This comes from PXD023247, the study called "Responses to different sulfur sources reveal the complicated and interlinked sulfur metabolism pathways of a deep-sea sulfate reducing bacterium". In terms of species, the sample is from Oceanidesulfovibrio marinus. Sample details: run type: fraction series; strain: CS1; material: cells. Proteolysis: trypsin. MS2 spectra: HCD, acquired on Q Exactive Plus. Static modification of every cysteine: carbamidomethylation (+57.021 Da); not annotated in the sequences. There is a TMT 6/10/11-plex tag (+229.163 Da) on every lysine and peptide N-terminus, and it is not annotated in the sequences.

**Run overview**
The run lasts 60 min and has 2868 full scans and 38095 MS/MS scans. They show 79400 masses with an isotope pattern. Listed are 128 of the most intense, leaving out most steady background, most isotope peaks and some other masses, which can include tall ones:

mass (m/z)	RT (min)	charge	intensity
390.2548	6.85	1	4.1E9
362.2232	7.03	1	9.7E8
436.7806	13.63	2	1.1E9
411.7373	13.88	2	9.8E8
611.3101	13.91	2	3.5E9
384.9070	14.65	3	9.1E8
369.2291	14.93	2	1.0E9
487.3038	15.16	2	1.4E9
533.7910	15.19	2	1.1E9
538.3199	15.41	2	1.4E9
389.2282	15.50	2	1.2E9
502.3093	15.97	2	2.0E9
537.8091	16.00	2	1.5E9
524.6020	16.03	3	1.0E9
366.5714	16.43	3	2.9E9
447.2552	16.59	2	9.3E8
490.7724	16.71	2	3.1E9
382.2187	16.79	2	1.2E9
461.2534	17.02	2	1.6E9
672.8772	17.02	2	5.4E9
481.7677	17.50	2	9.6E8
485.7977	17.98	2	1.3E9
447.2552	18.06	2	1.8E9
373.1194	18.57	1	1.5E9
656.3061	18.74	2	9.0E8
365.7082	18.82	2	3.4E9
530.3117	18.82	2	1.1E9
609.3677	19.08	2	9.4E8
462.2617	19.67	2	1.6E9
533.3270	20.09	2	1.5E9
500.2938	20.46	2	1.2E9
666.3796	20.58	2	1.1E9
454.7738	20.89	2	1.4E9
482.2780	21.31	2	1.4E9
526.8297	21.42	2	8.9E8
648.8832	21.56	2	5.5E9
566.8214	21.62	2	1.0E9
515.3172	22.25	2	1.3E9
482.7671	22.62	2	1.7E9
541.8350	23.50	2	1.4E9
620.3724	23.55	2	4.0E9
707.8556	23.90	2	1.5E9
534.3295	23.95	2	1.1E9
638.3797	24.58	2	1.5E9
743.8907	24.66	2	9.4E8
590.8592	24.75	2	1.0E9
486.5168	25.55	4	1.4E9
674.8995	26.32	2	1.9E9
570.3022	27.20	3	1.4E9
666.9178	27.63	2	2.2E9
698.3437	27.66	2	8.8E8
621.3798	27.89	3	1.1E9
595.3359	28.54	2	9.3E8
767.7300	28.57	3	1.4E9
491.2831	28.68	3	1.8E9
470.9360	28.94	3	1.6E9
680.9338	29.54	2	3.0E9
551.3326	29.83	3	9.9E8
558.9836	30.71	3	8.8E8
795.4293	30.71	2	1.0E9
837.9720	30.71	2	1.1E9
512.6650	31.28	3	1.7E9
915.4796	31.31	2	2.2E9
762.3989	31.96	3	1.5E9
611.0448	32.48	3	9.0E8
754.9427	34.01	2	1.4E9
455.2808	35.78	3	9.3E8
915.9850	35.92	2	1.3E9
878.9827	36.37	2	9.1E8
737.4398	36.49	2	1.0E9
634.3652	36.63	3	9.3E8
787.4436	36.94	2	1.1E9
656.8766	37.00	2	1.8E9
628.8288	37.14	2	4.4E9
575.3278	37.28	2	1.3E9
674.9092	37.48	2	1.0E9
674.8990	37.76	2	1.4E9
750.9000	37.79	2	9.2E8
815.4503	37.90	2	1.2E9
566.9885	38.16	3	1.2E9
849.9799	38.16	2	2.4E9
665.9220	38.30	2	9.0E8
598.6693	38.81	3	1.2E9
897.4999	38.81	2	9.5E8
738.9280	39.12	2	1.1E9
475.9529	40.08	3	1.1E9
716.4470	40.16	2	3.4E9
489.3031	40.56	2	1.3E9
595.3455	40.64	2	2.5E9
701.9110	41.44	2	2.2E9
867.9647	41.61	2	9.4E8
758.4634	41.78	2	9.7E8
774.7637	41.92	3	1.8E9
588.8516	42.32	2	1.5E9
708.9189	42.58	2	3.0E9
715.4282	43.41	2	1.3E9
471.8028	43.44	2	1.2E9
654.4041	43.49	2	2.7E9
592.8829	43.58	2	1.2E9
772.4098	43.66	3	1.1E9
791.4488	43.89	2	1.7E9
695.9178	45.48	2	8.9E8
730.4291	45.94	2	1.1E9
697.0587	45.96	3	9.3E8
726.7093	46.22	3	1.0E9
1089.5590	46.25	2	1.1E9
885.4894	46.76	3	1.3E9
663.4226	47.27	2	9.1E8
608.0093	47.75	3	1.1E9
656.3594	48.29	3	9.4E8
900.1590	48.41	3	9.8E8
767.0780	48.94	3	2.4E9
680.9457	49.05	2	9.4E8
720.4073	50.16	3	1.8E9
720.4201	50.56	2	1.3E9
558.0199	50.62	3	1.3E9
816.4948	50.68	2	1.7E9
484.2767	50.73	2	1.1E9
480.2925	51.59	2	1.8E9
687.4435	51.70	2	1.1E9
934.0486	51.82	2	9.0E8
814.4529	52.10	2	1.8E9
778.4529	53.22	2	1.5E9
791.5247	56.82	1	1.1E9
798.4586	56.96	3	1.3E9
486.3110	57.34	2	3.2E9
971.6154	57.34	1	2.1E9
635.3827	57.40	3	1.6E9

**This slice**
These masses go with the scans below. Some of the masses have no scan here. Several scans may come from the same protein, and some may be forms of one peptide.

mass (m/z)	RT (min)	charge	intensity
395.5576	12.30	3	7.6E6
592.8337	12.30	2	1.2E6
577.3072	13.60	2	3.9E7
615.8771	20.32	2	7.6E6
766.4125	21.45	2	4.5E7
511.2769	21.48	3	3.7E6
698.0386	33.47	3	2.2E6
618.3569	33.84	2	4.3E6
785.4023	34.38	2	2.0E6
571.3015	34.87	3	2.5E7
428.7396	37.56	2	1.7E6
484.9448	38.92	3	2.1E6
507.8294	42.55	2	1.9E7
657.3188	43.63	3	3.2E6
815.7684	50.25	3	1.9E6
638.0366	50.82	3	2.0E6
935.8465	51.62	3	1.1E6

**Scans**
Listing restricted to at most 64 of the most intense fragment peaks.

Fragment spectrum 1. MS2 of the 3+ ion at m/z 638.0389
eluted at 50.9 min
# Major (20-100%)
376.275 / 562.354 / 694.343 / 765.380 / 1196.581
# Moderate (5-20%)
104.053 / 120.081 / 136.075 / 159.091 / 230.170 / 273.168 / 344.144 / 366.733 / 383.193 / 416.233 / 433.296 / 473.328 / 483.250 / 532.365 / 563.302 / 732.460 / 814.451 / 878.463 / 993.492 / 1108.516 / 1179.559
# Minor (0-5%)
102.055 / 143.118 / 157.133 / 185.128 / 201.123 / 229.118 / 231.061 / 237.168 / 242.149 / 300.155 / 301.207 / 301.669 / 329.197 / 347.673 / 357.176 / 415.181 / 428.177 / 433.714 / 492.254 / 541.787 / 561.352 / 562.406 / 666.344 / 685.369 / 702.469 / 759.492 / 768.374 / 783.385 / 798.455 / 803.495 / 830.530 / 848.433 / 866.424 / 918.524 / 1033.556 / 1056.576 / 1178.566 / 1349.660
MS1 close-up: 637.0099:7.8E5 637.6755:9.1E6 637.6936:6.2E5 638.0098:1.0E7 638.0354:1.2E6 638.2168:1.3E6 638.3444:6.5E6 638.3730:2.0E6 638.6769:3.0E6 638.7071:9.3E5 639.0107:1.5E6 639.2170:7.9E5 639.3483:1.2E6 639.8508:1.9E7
Proposed peptide: unknown

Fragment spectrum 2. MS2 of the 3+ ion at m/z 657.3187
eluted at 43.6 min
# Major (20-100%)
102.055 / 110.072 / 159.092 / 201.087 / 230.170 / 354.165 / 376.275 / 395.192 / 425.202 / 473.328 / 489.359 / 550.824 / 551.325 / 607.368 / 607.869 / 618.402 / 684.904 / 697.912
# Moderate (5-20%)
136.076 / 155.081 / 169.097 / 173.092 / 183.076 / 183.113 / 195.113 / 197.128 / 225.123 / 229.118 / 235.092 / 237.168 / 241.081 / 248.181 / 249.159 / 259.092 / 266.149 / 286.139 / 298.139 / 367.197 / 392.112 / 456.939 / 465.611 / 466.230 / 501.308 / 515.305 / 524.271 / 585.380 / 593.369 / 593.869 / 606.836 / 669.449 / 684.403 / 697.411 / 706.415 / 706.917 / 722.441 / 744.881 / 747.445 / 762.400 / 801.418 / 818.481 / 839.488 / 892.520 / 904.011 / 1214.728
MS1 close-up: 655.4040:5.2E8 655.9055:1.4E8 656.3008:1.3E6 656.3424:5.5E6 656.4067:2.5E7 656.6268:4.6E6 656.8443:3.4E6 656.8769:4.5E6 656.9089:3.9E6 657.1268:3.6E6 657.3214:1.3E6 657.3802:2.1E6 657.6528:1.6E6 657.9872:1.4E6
Proposed peptide: no confident match
Seems to contain ions of: LLEHLGHALPTPPAEAEELK [z=4] - y(1) 376.275, y(2) 489.359, b(3) 585.380, y(3) 618.402, b(4) 722.441, y(4) 747.445, y(5) 818.481

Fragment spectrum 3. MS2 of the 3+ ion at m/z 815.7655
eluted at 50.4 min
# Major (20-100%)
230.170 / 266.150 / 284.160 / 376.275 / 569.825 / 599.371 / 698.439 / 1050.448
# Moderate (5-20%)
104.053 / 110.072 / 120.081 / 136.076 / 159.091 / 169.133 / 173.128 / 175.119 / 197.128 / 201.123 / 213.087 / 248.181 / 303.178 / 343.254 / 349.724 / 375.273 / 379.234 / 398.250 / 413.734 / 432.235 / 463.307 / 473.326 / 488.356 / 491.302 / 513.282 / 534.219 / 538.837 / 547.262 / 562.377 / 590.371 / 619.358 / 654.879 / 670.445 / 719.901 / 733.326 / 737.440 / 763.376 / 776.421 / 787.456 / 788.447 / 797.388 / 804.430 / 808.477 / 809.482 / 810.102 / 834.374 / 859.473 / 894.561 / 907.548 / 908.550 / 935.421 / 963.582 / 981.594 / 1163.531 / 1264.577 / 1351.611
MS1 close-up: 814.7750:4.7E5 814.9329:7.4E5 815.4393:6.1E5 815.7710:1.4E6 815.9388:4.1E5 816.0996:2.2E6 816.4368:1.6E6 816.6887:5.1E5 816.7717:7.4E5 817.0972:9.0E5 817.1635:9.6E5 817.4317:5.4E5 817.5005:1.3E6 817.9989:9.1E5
Proposed peptide: IAGAGVPVSLSTIDTTGEDWAR (confidence 99%)
From: Leucine-binding protein domain-containing protein (E8L03_14930, A0ABX6NIV5)
Fragment annotation: {"698.439": "b(6)", "266.150": "int(PVS-H2O)", "230.170": "tag ion", "599.371": "b(5)", "1050.448": "y(9)", "284.160": "int(PVS)", "175.119": "y(1)", "432.235": "y(3)", "733.326": "y(6)", "935.421": "y(8)", "1163.531": "y(10)", "894.561": "b(8)", "343.254": "b(1)", "670.445": "a(6)", "834.374": "y(7)", "1351.611": "y(12)", "963.582": "b(9)-H2O", "159.091": "immonium W", "981.594": "b(9)", "547.262": "y(4)", "1264.577": "y(11)"}

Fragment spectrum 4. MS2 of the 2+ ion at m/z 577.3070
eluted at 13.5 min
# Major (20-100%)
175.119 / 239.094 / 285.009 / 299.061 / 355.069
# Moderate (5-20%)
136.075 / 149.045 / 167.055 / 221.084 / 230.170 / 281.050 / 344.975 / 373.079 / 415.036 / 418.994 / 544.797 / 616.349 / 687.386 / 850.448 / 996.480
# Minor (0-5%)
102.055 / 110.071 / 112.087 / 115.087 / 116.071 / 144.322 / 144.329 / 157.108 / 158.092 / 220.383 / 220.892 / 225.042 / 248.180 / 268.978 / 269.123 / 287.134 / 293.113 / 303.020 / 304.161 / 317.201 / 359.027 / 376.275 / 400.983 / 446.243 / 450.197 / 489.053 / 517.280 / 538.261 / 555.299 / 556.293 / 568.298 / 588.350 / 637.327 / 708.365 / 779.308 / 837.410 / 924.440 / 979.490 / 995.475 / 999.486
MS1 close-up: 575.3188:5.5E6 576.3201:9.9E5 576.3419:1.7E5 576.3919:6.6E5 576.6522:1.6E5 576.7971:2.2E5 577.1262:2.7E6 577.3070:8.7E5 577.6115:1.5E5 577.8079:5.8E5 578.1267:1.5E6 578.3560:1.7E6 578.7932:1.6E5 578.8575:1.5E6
Proposed peptide: SEAVAYER (confidence 99%)
From: ATP-binding protein (E8L03_08515, A0ABX6NEC8)
Fragment annotation: {"175.119": "y(1)", "230.170": "tag ion", "687.386": "b(5)", "136.075": "immonium Y", "616.349": "b(4)", "850.448": "b(6)", "979.490": "b(7)", "304.161": "y(2)", "517.280": "b(3)", "568.298": "precursor-H2O++", "158.092": "y(1)-NH3", "446.243": "b(2)", "708.365": "y(6)", "112.087": "immonium R-NH3", "287.134": "y(2)-NH3", "317.201": "b(1)", "837.410": "y(7)", "102.055": "immonium E", "450.197": "y(3)-NH3", "538.261": "y(4)", "588.350": "a(4)", "157.108": "y(1)-H2O", "637.327": "y(5)"}

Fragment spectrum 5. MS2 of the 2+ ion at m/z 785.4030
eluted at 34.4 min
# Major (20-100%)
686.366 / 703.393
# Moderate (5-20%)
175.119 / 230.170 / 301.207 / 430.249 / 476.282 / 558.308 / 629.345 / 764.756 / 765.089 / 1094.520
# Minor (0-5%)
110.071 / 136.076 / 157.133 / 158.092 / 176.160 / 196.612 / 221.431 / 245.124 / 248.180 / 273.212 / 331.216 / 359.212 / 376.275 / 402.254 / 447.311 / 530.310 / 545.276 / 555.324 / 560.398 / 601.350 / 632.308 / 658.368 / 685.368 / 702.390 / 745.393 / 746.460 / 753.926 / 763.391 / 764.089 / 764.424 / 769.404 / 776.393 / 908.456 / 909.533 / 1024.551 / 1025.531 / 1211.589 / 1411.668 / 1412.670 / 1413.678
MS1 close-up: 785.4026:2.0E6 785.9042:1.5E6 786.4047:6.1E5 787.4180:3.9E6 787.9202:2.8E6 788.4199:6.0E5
Proposed peptide: EGESLYADLTSR (confidence 90%)
From: YicC family protein (DQK91_20620, A0A6P1ZB56)
Fragment annotation: {"230.170": "tag ion", "476.282": "y(4)", "1094.520": "b(8)", "175.119": "y(1)", "359.212": "b(1)", "776.393": "precursor-H2O++", "545.276": "b(3)", "136.076": "immonium Y", "1211.589": "y(11)", "745.393": "b(5)", "331.216": "a(1)", "1025.531": "y(9)", "632.308": "b(4)", "245.124": "y(2)-NH3", "158.092": "y(1)-NH3", "908.456": "b(6)"}

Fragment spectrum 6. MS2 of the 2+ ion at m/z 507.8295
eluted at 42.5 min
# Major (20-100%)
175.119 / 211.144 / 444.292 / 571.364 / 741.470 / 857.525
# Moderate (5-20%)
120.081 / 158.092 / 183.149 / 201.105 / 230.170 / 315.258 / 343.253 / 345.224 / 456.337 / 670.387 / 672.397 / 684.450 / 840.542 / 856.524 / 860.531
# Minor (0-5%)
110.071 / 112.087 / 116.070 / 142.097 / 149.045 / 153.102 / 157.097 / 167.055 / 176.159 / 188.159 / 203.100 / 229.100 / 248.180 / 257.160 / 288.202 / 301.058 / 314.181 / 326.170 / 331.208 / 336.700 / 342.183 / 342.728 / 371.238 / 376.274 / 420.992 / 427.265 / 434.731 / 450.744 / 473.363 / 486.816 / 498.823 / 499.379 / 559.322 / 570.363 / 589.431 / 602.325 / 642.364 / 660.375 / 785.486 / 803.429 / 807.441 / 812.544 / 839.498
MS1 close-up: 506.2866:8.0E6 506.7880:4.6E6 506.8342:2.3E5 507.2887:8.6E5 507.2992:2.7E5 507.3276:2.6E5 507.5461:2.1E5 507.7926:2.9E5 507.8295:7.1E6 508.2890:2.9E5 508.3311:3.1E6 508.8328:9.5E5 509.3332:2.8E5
Proposed peptide: LLDLGVR (confidence 99%)
From: Glycosyltransferase (E8L03_03010, A0ABX6ND20)
Fragment annotation: {"444.292": "y(4)", "571.364": "b(3)", "175.119": "y(1)", "741.470": "b(5)", "230.170": "tag ion", "672.397": "y(6)", "158.092": "y(1)-NH3", "343.253": "b(1)", "456.337": "b(2)", "315.258": "a(1)", "840.542": "b(6)", "684.450": "b(4)", "257.160": "y(2)-NH3", "427.265": "y(4)-NH3", "314.181": "y(3)-NH3", "112.087": "immonium R-NH3", "559.322": "y(5)", "498.823": "precursor-H2O++", "812.544": "a(6)", "157.097": "int(GV)", "331.208": "y(3)"}

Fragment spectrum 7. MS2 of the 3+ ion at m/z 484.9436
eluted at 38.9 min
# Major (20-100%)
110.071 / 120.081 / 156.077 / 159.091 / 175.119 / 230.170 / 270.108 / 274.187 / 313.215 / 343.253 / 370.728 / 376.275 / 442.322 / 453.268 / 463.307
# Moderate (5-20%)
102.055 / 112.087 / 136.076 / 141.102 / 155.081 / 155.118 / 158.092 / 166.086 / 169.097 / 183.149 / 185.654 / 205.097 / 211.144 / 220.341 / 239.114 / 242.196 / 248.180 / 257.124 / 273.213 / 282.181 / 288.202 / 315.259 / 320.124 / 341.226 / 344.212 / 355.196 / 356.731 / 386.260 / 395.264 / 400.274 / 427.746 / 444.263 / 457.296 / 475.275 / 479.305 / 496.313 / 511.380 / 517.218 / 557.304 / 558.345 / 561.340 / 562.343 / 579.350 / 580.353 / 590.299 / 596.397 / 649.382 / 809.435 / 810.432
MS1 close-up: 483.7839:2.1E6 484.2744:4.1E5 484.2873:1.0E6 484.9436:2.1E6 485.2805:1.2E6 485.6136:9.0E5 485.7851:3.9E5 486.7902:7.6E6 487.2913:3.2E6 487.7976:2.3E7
Proposed peptide: no peptide assigned

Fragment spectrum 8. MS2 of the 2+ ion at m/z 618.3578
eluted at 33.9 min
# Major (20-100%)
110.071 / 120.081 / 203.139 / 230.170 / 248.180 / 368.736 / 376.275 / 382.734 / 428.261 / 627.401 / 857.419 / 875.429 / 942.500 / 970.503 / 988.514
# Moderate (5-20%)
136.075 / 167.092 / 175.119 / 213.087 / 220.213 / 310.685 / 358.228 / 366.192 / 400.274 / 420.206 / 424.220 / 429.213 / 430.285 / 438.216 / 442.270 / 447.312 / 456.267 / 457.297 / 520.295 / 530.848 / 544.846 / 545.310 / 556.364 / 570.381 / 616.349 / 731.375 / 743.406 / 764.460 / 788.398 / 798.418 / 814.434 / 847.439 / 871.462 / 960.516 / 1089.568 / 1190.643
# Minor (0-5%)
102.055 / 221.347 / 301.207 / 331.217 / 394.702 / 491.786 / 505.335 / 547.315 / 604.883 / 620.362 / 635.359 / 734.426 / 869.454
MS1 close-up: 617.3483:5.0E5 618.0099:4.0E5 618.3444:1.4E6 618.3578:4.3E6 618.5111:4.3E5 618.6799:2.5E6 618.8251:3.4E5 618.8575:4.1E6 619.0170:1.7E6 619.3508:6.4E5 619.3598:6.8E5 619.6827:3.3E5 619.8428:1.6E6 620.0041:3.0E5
Proposed peptide: no peptide assigned

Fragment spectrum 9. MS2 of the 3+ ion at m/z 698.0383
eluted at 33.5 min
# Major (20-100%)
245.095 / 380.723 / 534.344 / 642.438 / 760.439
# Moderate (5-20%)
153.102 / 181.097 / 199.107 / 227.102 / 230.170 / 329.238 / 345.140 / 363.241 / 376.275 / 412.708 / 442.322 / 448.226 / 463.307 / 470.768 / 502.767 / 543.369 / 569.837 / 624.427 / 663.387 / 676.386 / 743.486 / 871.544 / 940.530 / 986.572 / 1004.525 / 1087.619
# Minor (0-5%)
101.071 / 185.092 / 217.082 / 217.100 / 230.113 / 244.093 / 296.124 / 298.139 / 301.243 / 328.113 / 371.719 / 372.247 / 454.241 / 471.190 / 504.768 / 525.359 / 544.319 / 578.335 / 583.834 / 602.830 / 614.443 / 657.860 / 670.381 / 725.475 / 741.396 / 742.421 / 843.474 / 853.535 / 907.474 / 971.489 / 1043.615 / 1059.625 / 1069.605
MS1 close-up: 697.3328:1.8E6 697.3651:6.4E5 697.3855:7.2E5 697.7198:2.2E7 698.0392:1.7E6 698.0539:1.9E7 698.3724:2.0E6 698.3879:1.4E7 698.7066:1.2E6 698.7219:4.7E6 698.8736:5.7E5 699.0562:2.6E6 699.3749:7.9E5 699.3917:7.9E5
Proposed peptide: EHEAQALLTEYSDK (confidence 85%)
From: Dipeptidase (E8L03_11775, A0ABX6NG20)
Fragment annotation: {"448.226": "b(6)++", "376.275": "y(1)", "412.708": "b(5)++", "230.170": "tag ion", "578.335": "y(3)", "504.768": "b(7)++", "741.396": "y(4)", "602.830": "b(9)-H2O++", "101.071": "immonium Q", "971.489": "y(6)"}

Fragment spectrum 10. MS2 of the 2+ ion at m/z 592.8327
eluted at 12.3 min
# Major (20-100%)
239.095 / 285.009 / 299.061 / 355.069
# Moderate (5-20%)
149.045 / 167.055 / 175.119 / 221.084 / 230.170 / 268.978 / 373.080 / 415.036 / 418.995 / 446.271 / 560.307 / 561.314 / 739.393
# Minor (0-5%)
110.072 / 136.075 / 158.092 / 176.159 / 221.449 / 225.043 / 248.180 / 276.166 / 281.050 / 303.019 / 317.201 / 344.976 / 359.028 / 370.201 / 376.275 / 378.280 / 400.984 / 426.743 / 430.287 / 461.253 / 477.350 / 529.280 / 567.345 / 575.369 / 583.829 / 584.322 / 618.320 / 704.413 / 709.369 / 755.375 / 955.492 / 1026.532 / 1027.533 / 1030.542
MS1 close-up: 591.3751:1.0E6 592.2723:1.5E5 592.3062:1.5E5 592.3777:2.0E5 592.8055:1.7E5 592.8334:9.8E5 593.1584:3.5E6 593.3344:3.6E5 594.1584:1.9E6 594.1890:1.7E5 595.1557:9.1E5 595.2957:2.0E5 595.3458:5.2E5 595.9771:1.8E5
Proposed peptide: SLHGDISAR (confidence 90%)
From: YicC family protein (DQK91_20620, A0A6P1ZB56)
Fragment annotation: {"446.271": "y(4)", "175.119": "y(1)", "739.393": "b(5)", "230.170": "tag ion", "110.072": "immonium H", "317.201": "b(1)", "370.201": "b(5)++", "430.287": "b(2)", "583.829": "precursor-H2O++", "461.253": "b(7)-H2O++", "158.092": "y(1)-NH3", "755.375": "y(7)", "618.320": "y(6)", "584.322": "precursor-NH3++", "567.345": "b(3)", "426.743": "b(6)++"}

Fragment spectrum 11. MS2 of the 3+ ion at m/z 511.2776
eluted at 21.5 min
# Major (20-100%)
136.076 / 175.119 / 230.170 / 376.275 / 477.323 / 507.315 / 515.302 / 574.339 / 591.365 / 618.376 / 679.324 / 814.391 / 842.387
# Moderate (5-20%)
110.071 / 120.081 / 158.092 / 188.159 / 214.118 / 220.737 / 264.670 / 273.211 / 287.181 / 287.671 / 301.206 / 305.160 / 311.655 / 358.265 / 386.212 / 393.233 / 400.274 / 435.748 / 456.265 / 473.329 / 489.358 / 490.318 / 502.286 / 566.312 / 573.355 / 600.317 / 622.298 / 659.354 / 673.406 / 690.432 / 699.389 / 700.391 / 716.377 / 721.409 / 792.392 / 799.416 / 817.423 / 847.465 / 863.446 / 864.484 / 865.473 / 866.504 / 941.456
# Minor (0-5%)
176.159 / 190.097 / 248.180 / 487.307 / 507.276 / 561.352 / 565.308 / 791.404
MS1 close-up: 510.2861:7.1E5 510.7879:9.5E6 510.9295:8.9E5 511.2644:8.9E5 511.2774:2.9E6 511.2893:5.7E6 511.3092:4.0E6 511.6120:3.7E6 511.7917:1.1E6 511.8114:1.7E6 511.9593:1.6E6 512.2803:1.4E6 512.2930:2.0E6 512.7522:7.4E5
Proposed peptide: YNDGYVNTK (confidence 99%)
From: Dipeptidase (E8L03_11775, A0ABX6NG20)
Fragment annotation: {"136.076": "immonium Y", "230.170": "tag ion", "679.324": "b(4)", "591.365": "y(3)", "376.275": "y(1)", "842.387": "b(5)", "477.323": "y(2)", "814.391": "a(5)", "574.339": "y(3)-NH3", "622.298": "b(3)", "573.355": "y(3)-H2O", "287.181": "y(3)-H2O++", "690.432": "y(4)", "358.265": "y(1)-H2O", "673.406": "y(4)-NH3", "287.671": "y(3)-NH3++", "214.118": "int(VN)", "941.456": "b(6)", "393.233": "b(1)", "507.276": "b(2)"}

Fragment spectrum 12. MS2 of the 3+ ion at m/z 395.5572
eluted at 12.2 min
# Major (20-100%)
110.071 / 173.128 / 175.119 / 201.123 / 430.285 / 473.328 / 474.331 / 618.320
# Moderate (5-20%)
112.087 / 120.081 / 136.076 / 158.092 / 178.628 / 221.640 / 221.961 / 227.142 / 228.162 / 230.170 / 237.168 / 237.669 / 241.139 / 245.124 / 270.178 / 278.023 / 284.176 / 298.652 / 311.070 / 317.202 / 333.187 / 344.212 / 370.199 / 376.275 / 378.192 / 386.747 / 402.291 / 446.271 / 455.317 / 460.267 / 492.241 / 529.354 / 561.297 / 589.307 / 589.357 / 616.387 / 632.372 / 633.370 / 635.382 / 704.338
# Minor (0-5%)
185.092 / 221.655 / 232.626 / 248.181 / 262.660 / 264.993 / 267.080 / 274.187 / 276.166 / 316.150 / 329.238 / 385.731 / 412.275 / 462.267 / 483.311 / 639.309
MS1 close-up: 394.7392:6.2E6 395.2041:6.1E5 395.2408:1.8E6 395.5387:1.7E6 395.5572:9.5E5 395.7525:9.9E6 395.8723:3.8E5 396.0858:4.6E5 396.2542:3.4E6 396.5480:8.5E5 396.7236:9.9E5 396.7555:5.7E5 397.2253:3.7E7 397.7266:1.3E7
The same neutral mass as scan 10, in a different charge state and at about the same time. Shared peaks include that scan's b(1), b(2), b(5)++, y(1), y(4) and y(6).
Proposed peptide: SLHGDISAR (confidence 99%)
From: YicC family protein (DQK91_20620, A0A6P1ZB56)
Fragment annotation: {"110.071": "immonium H", "430.285": "b(2)", "175.119": "y(1)", "618.320": "y(6)", "230.170": "tag ion", "370.199": "b(5)++", "446.271": "y(4)", "317.202": "b(1)", "284.176": "b(3)++", "158.092": "y(1)-NH3", "333.187": "y(3)", "402.291": "a(2)", "112.087": "immonium R-NH3", "378.192": "y(7)++", "561.297": "y(5)", "316.150": "int(DIS)", "412.275": "b(2)-H2O"}

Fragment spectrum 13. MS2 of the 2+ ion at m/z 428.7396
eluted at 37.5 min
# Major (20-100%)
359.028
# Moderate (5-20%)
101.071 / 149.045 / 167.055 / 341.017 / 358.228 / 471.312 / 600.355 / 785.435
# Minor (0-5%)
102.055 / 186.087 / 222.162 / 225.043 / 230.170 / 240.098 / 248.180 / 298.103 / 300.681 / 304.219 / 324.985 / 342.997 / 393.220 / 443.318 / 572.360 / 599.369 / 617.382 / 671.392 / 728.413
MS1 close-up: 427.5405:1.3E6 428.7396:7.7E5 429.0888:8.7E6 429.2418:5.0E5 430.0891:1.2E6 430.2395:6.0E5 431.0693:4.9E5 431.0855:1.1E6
Proposed peptide: no peptide assigned

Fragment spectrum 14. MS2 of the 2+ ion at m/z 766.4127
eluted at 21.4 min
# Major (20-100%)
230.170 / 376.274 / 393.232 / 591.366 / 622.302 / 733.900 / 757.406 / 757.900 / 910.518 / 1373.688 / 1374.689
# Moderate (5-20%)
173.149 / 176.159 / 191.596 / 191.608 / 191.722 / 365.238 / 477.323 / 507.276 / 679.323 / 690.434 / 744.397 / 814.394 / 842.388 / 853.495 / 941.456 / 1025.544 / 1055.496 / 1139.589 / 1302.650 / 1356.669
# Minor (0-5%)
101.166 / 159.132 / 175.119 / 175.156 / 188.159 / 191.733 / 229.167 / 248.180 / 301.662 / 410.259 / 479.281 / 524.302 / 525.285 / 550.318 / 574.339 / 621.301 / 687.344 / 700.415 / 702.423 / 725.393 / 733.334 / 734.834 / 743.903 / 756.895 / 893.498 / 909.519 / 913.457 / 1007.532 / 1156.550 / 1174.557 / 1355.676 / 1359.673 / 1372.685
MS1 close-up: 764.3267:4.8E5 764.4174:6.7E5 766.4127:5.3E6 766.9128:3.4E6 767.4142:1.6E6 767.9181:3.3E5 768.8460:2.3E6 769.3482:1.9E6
Same neutral mass as scan 11, in a different charge state and at about the same time. Shared peaks include scan 11's b(3), b(4), b(5), b(6), y(1), y(2), y(3) and y(4).
Proposed peptide: YNDGYVNTK (confidence 99%)
From: Dipeptidase (E8L03_11775, A0ABX6NG20)
Fragment annotation: {"622.302": "b(3)", "230.170": "tag ion", "910.518": "y(6)", "757.900": "precursor-NH3++", "376.274": "y(1)", "393.232": "b(1)", "591.366": "y(3)", "757.406": "precursor-H2O++", "477.323": "y(2)", "1139.589": "y(8)", "690.434": "y(4)", "842.388": "b(5)", "941.456": "b(6)", "365.238": "a(1)", "507.276": "b(2)", "1055.496": "b(7)", "1025.544": "y(7)", "814.394": "a(5)", "679.323": "b(4)", "853.495": "y(5)", "1156.550": "b(8)", "574.339": "y(3)-NH3", "479.281": "a(2)", "893.498": "y(6)-NH3", "913.457": "a(6)", "1007.532": "y(7)-H2O"}

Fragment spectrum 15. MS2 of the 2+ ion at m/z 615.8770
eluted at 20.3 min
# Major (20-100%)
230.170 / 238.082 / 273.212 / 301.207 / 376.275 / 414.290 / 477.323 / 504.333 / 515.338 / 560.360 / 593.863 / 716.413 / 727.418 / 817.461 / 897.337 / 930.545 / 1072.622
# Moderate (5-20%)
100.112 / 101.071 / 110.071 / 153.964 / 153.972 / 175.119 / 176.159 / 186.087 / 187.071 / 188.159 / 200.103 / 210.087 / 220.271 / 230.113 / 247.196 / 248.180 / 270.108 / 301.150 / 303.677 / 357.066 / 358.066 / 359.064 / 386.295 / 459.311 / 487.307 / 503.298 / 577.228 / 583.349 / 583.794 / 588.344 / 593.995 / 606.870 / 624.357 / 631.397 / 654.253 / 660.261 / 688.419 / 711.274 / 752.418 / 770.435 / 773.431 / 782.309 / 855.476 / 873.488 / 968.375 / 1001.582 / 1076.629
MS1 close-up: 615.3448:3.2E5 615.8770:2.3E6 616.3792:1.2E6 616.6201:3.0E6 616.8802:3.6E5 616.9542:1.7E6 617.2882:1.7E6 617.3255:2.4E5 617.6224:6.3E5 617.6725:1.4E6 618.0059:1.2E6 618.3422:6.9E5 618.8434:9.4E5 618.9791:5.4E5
Proposed peptide: AITPDQK (confidence 95%)
From: Dipeptidase (E8L03_11775, A0ABX6NG20)
Fragment annotation: {"230.170": "tag ion", "504.333": "y(2)", "716.413": "y(4)", "301.207": "b(1)", "515.338": "b(3)", "414.290": "b(2)", "727.418": "b(5)", "376.275": "y(1)", "817.461": "y(5)", "273.212": "a(1)", "930.545": "y(6)", "487.307": "y(2)-NH3", "386.295": "a(2)", "101.071": "immonium Q", "606.870": "precursor-H2O++", "855.476": "b(6)"}

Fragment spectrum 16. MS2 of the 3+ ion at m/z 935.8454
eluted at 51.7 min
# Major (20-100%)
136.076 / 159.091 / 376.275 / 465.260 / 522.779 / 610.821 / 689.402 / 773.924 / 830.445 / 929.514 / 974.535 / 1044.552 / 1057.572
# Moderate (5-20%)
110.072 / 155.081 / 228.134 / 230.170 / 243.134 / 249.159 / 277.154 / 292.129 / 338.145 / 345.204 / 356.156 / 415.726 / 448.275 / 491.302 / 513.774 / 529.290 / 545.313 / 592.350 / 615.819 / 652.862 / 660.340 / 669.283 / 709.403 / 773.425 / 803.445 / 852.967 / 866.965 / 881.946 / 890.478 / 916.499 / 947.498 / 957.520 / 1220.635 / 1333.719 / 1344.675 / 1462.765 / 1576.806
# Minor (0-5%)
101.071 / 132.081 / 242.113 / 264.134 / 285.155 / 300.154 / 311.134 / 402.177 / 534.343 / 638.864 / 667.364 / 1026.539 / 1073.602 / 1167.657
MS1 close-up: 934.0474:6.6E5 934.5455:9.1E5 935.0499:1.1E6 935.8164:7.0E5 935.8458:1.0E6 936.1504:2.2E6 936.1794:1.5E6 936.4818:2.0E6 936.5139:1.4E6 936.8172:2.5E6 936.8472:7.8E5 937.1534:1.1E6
Proposed peptide: DAGSVGLGAPLHLEWVPDEVTGK (confidence 90%)
From: Probable molybdenum cofactor guanylyltransferase (mobA, A0ABX6NNM8)
Fragment annotation: {"159.091": "immonium W", "376.275": "y(1)", "974.535": "y(7)", "773.924": "b(14)++", "230.170": "tag ion", "652.862": "b(12)++", "916.499": "b(16)++", "866.965": "b(15)++", "709.403": "b(13)++", "957.520": "b(9)", "110.072": "immonium H", "228.134": "int(GLG)", "534.343": "y(3)", "1073.602": "y(8)", "1167.657": "b(11)"}
Probable co-eluting peptide: SLDDLGVQYIEGGWPGSNPTDK [z=3] - y(2) 491.302, b(3) 545.313, y(3) 592.350, b(4) 660.340, y(4) 689.402, b(5) 773.425, y(5) 803.445, b(6) 830.445, y(6) 890.478, b(7) 929.514, y(7) 947.498, y(8) 1044.552, b(8) 1057.572, b(9) 1220.635, b(10) 1333.719, y(11) 1344.675, b(11) 1462.765, b(13) 1576.806

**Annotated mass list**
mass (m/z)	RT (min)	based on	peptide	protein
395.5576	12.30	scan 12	SLHGDISAR	YicC family protein (A0A6P1ZB56)
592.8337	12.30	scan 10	SLHGDISAR	YicC family protein (A0A6P1ZB56)
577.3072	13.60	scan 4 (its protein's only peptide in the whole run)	SEAVAYER	ATP-binding protein (A0ABX6NEC8) (rests on one peptide)
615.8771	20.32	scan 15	AITPDQK	Dipeptidase (A0ABX6NG20)
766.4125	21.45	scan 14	YNDGYVNTK	Dipeptidase (A0ABX6NG20)
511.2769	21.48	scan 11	YNDGYVNTK	Dipeptidase (A0ABX6NG20)
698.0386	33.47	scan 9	EHEAQALLTEYSDK	Dipeptidase (A0ABX6NG20)
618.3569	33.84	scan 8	no label	-
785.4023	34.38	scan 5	EGESLYADLTSR	YicC family protein (A0A6P1ZB56)
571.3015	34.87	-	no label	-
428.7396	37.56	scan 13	no label	-
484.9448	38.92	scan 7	no label	-
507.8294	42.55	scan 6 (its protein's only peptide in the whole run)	LLDLGVR	Glycosyltransferase (A0ABX6ND20) (rests on one peptide)
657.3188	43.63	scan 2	no label	-
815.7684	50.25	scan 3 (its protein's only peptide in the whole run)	IAGAGVPVSLSTIDTTGEDWAR	Leucine-binding protein domain-containing protein (A0ABX6NIV5) (rests on one peptide)
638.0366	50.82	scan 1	no label	-
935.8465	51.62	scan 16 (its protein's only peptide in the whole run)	DAGSVGLGAPLHLEWVPDEVTGK	mobA (rests on one peptide)

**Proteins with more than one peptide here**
- Scans 5, 10 and 12: 2 peptides of YicC family protein (DQK91_20620, A0A6P1ZB56). These scans cover residues 154-165 and 171-179 of its 297 residues.
- Scans 9, 11, 14 and 15: 3 peptides of Dipeptidase (E8L03_11775, A0ABX6NG20). These scans cover residues 338-344, 520-533 and 553-561 of its 592 residues.